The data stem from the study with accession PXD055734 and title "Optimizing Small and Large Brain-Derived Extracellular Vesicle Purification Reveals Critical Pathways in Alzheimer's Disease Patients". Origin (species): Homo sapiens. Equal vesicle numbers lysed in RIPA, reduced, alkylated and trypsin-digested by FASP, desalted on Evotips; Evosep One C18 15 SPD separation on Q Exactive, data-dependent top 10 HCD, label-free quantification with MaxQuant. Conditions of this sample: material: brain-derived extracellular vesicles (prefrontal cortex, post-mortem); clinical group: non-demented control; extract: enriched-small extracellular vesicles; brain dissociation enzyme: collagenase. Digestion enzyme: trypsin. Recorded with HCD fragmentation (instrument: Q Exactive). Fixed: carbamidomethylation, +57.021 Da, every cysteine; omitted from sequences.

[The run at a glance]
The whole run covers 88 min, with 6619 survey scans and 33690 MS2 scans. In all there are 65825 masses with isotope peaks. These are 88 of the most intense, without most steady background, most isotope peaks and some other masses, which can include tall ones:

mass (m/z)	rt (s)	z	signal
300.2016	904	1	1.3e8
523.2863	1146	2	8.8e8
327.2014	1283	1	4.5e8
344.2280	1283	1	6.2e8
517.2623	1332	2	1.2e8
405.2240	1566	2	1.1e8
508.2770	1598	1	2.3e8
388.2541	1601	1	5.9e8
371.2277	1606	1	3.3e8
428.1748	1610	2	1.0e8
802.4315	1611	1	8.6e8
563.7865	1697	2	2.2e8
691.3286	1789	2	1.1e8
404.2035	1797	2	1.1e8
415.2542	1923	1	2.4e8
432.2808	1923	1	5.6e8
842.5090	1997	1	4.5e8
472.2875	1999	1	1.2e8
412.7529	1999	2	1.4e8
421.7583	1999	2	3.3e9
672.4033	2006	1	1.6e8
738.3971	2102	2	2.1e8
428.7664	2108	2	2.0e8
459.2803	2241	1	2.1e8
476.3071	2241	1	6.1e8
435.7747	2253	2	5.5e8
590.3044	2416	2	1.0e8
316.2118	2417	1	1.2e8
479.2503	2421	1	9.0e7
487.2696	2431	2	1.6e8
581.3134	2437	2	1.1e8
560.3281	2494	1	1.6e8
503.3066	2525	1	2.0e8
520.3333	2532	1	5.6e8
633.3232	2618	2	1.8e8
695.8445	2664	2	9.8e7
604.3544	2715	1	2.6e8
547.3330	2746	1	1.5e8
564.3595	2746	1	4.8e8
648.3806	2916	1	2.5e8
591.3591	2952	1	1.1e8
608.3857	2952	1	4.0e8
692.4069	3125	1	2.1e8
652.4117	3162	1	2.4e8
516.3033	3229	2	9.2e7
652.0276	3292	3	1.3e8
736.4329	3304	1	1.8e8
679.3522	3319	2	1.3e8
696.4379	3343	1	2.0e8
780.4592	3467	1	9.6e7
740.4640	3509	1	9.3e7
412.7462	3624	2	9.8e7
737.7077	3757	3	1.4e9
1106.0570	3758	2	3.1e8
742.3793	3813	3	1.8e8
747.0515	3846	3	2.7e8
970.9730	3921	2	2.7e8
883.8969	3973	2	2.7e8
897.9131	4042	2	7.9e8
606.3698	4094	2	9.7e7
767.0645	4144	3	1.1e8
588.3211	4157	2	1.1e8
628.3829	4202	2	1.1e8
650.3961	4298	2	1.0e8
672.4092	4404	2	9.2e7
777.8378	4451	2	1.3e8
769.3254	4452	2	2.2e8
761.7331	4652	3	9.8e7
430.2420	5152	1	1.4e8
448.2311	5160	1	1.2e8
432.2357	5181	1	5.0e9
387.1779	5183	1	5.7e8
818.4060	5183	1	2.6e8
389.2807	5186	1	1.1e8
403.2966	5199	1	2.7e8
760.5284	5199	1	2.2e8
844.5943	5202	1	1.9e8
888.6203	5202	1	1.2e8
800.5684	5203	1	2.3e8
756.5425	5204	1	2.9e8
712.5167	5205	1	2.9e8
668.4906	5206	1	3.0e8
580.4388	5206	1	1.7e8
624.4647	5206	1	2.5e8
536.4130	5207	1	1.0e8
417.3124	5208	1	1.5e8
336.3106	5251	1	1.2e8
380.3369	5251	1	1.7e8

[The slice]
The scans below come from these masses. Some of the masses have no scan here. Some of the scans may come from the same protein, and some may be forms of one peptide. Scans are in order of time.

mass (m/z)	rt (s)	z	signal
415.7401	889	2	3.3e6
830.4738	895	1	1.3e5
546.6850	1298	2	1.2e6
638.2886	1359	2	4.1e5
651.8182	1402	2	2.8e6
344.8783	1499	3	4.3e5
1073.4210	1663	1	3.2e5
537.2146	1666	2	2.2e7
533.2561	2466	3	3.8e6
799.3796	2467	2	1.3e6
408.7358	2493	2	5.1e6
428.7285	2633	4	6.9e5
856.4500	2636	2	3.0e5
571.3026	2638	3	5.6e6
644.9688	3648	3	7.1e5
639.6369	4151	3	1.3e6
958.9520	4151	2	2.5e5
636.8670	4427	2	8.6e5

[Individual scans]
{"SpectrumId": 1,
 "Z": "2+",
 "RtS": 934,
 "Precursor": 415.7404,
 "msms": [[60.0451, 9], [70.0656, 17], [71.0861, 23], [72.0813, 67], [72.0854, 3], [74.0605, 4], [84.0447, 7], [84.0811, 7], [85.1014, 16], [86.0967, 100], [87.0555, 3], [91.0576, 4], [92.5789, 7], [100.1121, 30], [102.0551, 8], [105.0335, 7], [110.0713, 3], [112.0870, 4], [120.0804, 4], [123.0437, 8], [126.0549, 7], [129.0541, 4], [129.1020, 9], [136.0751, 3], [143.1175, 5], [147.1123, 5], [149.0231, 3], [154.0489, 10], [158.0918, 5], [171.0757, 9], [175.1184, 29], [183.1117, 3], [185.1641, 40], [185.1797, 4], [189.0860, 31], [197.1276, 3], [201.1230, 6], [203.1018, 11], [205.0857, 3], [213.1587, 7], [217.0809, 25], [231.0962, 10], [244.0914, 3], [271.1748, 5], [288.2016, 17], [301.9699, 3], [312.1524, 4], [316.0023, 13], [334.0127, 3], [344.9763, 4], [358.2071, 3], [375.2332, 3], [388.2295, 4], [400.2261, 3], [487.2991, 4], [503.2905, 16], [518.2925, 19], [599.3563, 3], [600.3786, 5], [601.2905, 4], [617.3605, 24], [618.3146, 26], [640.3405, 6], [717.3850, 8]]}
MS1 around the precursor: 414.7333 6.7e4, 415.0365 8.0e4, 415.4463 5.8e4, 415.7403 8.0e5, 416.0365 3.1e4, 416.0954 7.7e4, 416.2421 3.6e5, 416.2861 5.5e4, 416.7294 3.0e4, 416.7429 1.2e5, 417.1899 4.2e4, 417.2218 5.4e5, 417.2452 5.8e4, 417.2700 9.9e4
Possible sequences: {"LVDQSLR": 0.99}
Source protein: Thy-1 membrane glycoprotein (THY1, P04216)
Peak identities: imm S at 60.0451, imm V at 72.0813, imm Q-NH3 at 84.0447, imm L/I at 86.0967, imm R-NH3 at 112.0870, y1-NH3 at 158.0918, y1 at 175.1184, internal-SL-H2O at 183.1117, a2 at 185.1641, internal-SL at 201.1230, b2 at 213.1587, internal-DQ at 244.0914, y2-NH3 at 271.1748, y2 at 288.2016, y3-NH3 at 358.2071, y3 at 375.2332, y4 at 503.2905, y5-NH3 at 601.2905, y5 at 618.3146, y6 at 717.3850

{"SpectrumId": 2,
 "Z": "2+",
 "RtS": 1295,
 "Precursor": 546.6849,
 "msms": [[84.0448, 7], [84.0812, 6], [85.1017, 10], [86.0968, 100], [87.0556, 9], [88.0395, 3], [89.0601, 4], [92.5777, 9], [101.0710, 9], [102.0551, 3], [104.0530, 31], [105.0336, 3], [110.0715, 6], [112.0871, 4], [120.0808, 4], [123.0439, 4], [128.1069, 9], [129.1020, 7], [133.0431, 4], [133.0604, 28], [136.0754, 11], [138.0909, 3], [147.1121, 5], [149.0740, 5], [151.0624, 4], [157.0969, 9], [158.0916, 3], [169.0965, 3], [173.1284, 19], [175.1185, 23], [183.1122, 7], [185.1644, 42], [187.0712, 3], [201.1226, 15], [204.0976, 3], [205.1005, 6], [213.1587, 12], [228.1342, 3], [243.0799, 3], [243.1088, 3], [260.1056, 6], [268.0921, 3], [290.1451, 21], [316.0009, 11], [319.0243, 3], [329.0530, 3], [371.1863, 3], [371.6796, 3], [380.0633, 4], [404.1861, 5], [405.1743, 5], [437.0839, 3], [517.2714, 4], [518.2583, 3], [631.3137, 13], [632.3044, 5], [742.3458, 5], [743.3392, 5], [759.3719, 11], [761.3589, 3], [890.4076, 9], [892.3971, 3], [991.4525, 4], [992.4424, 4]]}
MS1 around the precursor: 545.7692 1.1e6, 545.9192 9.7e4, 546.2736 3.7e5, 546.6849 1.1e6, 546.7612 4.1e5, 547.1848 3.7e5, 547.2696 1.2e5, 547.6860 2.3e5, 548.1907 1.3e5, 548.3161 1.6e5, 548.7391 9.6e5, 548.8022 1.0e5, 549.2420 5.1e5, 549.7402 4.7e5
Possible sequences: unassigned

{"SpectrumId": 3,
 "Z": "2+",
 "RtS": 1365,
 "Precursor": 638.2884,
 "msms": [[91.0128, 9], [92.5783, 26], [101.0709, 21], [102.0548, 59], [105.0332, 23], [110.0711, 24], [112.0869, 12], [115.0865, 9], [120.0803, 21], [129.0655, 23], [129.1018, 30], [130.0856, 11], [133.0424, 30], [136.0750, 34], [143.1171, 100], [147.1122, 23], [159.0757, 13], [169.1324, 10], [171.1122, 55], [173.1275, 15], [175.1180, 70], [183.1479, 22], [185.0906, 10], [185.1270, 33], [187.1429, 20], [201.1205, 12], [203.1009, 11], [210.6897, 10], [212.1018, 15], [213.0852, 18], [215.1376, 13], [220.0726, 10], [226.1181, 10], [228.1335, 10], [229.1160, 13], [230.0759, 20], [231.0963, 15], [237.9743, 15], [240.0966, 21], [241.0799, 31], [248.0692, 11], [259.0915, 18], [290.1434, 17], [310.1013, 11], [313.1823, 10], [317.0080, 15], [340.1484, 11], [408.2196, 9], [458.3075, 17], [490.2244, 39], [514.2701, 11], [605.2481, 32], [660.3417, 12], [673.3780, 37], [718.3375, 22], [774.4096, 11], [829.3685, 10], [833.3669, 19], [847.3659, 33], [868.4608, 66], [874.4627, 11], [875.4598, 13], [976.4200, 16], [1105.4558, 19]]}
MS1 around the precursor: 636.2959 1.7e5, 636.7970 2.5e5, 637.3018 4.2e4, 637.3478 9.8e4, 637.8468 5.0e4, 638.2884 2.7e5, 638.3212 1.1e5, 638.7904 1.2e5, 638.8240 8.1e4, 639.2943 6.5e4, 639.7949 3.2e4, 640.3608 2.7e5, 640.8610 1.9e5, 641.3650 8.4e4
Possible sequences: {"AVEEELDAEDR": 0.99}
Source protein: Sodium-dependent neutral amino acid transporter SLC6A17 (SLC6A17, Q9H1V8)
Peak identities: imm E at 102.0548, imm R-NH3 at 112.0869, a2 at 143.1171, b2 at 171.1122, y1 at 175.1180, y2 at 290.1434, y4 at 490.2244, y5 at 605.2481, y6 at 718.3375, y7-H2O at 829.3685, y7 at 847.3659, y8 at 976.4200, y9 at 1105.4558

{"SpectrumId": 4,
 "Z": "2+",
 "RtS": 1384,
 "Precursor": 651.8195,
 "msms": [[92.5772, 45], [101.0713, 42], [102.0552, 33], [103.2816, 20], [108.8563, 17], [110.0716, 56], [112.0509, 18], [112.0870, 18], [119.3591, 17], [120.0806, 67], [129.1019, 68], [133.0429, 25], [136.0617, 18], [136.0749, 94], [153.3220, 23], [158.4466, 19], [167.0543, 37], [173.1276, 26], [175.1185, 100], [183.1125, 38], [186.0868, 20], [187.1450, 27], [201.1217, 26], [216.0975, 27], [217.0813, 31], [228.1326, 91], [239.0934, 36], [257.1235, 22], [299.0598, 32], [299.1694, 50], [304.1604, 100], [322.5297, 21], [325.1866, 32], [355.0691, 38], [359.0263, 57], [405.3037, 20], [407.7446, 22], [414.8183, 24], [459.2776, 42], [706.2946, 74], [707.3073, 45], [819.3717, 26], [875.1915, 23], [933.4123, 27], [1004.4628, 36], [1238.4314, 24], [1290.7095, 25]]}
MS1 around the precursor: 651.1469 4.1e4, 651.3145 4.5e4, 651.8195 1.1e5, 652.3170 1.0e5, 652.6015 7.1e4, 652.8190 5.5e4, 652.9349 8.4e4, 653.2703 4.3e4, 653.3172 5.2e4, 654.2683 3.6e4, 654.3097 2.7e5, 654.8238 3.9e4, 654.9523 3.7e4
Possible sequences: {"INAANIATDDER": 0.99}
Source protein: Sodium/potassium-transporting ATPase subunit beta-2 (ATP1B2, P14415)
Peak identities: imm E at 102.0552, imm R-NH3 at 112.0870, y1 at 175.1185, b2 at 228.1326, internal-NAA at 257.1235, b3 at 299.1694, y2 at 304.1604, y6 at 706.2946, y7 at 819.3717, y8 at 933.4123, y9 at 1004.4628

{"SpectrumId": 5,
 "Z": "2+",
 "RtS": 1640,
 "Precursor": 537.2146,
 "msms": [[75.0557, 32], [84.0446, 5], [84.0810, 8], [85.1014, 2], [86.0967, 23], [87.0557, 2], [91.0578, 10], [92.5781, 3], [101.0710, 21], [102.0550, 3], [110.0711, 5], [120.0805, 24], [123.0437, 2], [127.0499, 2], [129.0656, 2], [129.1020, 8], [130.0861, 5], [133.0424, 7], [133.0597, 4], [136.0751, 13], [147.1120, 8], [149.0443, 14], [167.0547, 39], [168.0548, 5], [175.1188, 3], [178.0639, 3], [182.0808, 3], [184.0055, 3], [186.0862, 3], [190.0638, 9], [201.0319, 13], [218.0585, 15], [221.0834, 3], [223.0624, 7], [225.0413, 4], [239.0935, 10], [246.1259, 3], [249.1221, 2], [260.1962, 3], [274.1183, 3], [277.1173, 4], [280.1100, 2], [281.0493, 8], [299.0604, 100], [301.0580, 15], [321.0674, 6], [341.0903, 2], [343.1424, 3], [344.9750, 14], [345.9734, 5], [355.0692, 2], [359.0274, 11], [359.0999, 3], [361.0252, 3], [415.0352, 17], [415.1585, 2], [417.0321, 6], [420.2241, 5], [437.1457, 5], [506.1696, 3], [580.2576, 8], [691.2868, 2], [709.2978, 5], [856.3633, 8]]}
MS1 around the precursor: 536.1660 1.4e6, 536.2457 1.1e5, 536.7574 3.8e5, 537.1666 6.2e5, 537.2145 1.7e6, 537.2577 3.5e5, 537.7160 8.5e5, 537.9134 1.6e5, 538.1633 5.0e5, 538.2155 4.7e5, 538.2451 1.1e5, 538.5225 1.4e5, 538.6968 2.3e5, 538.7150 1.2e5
Possible sequences: {"GCFECCIK": 0.99}
Source protein: Neuronal membrane glycoprotein M6-a (GPM6A, P51674) (or a close relative)
Peak identities: imm E-H2O at 84.0446, imm K-NH3 at 84.0810, imm L/I at 86.0967, imm E at 102.0550, imm F at 120.0805, y1-H2O at 129.1020, y1-NH3 at 130.0861, imm C(cam) at 133.0424, y1 at 147.1120, a2 at 190.0638, b2 at 218.0585, y2 at 260.1962, y3 at 420.2241, internal-CFE at 437.1457, y4 at 580.2576, y5-H2O at 691.2868, y5 at 709.2978, y6 at 856.3633

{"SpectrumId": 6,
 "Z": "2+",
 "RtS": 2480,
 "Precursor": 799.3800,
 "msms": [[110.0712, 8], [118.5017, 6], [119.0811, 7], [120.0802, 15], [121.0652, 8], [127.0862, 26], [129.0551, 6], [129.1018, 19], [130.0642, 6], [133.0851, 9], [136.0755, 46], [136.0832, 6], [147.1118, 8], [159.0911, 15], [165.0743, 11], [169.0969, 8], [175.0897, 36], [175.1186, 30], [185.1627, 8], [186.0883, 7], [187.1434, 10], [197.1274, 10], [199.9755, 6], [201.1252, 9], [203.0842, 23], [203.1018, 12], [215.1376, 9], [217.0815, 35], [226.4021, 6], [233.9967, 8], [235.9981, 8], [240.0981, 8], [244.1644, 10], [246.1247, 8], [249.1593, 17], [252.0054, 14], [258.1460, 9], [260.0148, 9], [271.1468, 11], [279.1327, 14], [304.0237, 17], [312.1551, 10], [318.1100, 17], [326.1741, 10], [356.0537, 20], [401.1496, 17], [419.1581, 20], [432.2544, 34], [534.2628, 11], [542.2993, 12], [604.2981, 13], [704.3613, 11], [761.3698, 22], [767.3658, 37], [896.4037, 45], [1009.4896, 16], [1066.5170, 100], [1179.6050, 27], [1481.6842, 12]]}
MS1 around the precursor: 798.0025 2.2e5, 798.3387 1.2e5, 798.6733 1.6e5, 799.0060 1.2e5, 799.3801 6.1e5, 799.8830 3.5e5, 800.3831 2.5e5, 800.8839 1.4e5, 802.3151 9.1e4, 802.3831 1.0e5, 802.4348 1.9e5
Possible sequences: {"AMDTLGIEYGDKER": 0.99}
Source protein: Guanine nucleotide-binding protein G(o) subunit alpha (GNAO1, P09471)
Peak identities: imm Y at 136.0755, a2 at 175.0897, y1 at 175.1186, internal-TL-CO at 187.1434, internal-TL-H2O at 197.1274, b2 at 203.0842, internal-TL at 215.1376, internal-DT at 217.0815, internal-KE at 258.1460, b3 at 318.1100, b4-H2O at 401.1496, b4 at 419.1581, y3 at 432.2544, y5 at 604.2981, y6 at 767.3658, y7 at 896.4037, y8 at 1009.4896, y9 at 1066.5170, y10 at 1179.6050

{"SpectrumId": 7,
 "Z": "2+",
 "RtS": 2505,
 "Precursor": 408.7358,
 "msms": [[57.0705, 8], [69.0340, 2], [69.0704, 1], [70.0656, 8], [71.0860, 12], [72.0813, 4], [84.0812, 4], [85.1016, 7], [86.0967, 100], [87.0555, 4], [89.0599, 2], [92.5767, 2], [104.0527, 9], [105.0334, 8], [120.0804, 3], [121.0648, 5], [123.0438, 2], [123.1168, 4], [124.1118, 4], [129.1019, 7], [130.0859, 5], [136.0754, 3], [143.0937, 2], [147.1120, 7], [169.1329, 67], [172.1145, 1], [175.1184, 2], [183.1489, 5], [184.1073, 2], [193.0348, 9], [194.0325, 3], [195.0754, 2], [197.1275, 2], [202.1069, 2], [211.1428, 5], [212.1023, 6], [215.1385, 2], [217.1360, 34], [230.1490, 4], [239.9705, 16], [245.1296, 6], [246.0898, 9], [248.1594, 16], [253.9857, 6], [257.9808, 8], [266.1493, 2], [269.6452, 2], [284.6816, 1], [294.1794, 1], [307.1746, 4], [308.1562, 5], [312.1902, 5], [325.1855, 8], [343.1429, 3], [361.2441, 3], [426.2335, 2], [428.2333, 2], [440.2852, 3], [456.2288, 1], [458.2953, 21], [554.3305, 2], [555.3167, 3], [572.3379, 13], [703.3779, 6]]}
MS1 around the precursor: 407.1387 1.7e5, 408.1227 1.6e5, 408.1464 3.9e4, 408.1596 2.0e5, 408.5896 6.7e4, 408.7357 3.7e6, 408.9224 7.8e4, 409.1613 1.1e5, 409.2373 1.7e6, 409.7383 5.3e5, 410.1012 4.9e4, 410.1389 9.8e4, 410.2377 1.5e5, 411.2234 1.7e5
Possible sequences: {"LMNPLTK": 0.99}
Source protein: Vesicular glutamate transporter 1 (SLC17A7, Q9P2U7)
Peak identities: imm P at 70.0656, imm K-NH3 at 84.0812, imm L/I at 86.0967, imm N at 87.0555, imm M at 104.0527, y1-H2O at 129.1019, y1-NH3 at 130.0859, y1 at 147.1120, internal-PL-CO at 183.1489, internal-NP-CO at 184.1073, internal-LT-H2O at 197.1275, internal-PL at 211.1428, internal-NP at 212.1023, internal-LT at 215.1385, a2 at 217.1360, y2-H2O at 230.1490, b2 at 245.1296, internal-MN at 246.0898, y2 at 248.1594, internal-PLT-H2O at 294.1794, internal-PLT at 312.1902, internal-NPL at 325.1855, internal-MNP at 343.1429, y3 at 361.2441, internal-NPLT at 426.2335, a4 at 428.2333, y4-H2O at 440.2852, b4 at 456.2288, y4 at 458.2953, y5-H2O at 554.3305, y5-NH3 at 555.3167, y5 at 572.3379, y6 at 703.3779

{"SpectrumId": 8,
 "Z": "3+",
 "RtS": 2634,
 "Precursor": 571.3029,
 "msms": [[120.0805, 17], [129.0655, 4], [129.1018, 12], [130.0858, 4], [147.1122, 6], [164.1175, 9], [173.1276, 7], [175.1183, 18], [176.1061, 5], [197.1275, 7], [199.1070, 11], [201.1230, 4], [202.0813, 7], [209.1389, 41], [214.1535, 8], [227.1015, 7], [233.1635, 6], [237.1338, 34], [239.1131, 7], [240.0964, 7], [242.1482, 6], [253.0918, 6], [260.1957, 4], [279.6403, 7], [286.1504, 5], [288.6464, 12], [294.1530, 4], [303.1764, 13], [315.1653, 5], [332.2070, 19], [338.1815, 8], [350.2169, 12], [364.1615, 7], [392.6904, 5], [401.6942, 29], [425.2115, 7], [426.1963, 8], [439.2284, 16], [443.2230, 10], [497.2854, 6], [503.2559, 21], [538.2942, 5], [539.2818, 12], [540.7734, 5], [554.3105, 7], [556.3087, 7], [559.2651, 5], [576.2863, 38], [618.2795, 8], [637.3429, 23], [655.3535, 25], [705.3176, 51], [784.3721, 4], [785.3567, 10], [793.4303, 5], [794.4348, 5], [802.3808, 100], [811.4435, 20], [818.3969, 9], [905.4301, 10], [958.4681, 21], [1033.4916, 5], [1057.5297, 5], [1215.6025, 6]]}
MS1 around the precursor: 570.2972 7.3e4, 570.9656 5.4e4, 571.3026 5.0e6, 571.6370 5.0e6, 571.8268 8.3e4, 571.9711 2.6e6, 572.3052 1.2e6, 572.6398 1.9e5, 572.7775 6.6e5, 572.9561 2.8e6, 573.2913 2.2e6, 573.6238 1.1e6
Possible sequences: {"HVLFGTVGVPEHTYR": 0.99}
Source protein: Thy-1 membrane glycoprotein (THY1, P04216)
Peak identities: imm F at 120.0805, internal-TV-CO at 173.1276, y1 at 175.1183, internal-VP at 197.1275, internal-PE-CO at 199.1070, internal-TV at 201.1230, a2 at 209.1389, internal-PE at 227.1015, b2 at 237.1338, internal-HT at 239.1131, y4-H2O^2+ at 279.6403, y4^2+ at 288.6464, internal-GTVG at 315.1653, b3-H2O at 332.2070, y2 at 338.1815, b3 at 350.2169, internal-PEH at 364.1615, y6-H2O^2+ at 392.6904, y6^2+ at 401.6942, y3 at 439.2284, b4 at 497.2854, b5 at 554.3105, y4-NH3 at 559.2651, y4 at 576.2863, b6 at 655.3535, y6-H2O at 784.3721, y6-NH3 at 785.3567, b8-H2O at 793.4303, b8-H2O isotope at 794.4348, y6 at 802.3808, b8 at 811.4435, y8 at 958.4681, y9 at 1057.5297, y11 at 1215.6025

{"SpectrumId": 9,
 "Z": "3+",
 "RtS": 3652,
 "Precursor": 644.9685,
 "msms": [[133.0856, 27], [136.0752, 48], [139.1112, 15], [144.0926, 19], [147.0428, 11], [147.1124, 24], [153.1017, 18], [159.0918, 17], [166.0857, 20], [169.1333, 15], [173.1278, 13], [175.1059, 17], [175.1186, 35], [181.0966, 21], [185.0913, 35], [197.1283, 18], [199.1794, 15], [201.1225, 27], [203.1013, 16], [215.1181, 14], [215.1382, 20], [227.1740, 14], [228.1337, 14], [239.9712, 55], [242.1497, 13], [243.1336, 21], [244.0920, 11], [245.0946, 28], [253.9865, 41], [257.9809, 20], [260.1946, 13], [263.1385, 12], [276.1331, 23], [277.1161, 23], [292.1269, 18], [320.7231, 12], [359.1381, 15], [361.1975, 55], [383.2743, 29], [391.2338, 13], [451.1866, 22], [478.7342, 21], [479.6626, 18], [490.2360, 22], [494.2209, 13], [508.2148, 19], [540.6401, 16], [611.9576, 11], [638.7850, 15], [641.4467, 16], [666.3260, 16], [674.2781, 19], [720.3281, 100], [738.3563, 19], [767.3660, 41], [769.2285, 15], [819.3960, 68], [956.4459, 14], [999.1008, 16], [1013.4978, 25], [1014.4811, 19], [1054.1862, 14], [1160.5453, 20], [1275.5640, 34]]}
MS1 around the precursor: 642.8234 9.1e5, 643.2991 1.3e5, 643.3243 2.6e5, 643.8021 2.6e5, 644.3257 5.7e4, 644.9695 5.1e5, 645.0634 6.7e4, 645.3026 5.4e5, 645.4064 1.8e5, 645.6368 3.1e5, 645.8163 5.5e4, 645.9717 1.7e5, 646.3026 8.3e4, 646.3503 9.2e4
Possible sequences: {"VPM(ox)NTVDFGHVTEEWR": 0.99}
Source protein: Synaptotagmin-1 (SYT1, P21579)
Peak identities: imm W at 159.0918, a2 at 169.1333, y1 at 175.1186, b2 at 197.1283, internal-PM(ox)N at 359.1381, y2 at 361.1975, y7^2+ at 478.7342, y3 at 490.2360, internal-PM(ox)NTVD at 674.2781, y5 at 720.3281, y12^2+ at 738.3563, y6 at 819.3960, y7 at 956.4459, y8 at 1013.4978, y9 at 1160.5453, y10 at 1275.5640

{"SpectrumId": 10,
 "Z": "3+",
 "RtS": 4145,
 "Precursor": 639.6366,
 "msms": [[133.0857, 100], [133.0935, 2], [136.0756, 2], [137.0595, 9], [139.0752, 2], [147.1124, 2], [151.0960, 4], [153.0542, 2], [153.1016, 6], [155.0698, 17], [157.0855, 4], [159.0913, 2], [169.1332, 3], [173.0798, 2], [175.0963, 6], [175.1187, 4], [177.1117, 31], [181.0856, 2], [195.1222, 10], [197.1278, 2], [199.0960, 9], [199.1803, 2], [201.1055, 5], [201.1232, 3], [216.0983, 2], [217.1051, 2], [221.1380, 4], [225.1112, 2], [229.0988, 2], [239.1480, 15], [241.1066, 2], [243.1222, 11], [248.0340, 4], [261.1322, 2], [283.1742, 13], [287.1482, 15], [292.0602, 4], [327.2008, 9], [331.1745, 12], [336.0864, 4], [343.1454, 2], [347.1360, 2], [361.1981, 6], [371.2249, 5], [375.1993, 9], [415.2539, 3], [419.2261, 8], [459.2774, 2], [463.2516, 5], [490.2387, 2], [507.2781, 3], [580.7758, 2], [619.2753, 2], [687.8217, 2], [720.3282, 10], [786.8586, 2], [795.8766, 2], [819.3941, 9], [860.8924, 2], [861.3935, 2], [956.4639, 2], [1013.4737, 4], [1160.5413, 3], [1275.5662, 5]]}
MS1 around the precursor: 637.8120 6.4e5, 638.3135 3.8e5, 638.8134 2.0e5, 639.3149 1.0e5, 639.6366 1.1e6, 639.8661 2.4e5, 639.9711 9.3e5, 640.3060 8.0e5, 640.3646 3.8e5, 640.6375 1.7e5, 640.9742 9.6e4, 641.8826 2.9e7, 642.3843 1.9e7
Against scan 9, this peptide measures about 16.00 Da lighter. Recurring here: scan 9's y1, y2, y3, y5, y6, y7, y9 and y10.
Possible sequences: {"VPMNTVDFGHVTEEWR": 0.90}
Source protein: Synaptotagmin-1 (SYT1, P21579)
Peak identities: imm W at 159.0913, a2 at 169.1332, y1 at 175.1187, b2 at 197.1278, y2 at 361.1981, y3 at 490.2387, y9^2+ at 580.7758, y4 at 619.2753, y11^2+ at 687.8217, y5 at 720.3282, y13-NH3^2+ at 786.8586, y6 at 819.3941, y14^2+ at 860.8924, y14^2+ isotope at 861.3935, y7 at 956.4639, y8 at 1013.4737, y9 at 1160.5413, y10 at 1275.5662

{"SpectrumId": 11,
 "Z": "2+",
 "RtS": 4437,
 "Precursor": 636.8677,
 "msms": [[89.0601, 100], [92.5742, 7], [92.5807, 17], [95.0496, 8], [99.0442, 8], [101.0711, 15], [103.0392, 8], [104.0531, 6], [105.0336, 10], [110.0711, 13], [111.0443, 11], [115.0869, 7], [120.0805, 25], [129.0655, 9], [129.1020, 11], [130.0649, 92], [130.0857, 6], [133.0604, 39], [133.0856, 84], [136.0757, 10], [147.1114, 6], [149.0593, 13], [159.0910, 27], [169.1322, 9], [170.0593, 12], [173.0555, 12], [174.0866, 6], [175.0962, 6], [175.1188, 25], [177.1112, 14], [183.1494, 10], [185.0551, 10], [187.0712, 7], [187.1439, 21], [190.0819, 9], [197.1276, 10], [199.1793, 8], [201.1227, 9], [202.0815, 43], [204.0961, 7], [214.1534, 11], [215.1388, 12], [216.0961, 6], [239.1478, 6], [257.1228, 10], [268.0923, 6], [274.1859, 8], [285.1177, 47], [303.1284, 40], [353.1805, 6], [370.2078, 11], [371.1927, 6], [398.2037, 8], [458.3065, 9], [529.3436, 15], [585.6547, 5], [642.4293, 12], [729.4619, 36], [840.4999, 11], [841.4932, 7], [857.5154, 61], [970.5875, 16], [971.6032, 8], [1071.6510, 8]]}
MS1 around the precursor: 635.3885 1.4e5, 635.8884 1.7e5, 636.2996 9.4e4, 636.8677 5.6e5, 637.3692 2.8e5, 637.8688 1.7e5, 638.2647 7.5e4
Possible sequences: {"NSTLPKAIVSSR": 0.90}
Source protein: Intermembrane lipid transfer protein VPS13C (VPS13C, Q709C8)
Peak identities: a2 at 174.0866, y1 at 175.1188, b2-NH3 at 185.0551, b2 at 202.0815, b3-H2O at 285.1177, b3 at 303.1284, b4-H2O at 398.2037, y8-NH3 at 840.4999, y8 at 857.5154, y9 at 970.5875, y10 at 1071.6510

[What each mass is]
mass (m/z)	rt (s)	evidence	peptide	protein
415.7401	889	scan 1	LVDQSLR	THY1
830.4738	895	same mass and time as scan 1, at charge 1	LVDQSLR	THY1
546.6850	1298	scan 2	unlabelled	-
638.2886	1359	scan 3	AVEEELDAEDR	SLC6A17
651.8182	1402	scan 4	INAANIATDDER	ATP1B2
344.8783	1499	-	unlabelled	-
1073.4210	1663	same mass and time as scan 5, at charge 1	GCFECCIK	GPM6A (or a close relative)
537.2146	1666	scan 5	GCFECCIK	GPM6A (or a close relative)
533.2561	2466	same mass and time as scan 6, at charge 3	AMDTLGIEYGDKER	GNAO1
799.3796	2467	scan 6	AMDTLGIEYGDKER	GNAO1
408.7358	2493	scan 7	LMNPLTK	SLC17A7
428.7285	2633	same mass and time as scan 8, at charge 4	HVLFGTVGVPEHTYR	THY1
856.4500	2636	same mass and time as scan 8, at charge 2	HVLFGTVGVPEHTYR	THY1
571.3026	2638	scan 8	HVLFGTVGVPEHTYR	THY1
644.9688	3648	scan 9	VPM(ox)NTVDFGHVTEEWR	SYT1
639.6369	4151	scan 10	VPMNTVDFGHVTEEWR	SYT1
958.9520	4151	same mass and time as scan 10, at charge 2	VPMNTVDFGHVTEEWR	SYT1
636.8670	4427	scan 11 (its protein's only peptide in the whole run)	NSTLPKAIVSSR	VPS13C (rests on one peptide)

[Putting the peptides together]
- Scans 1 and 8: 2 peptides of Thy-1 membrane glycoprotein (THY1, P04216). These scans cover residues 29-35 and 61-75 of its 161 residues.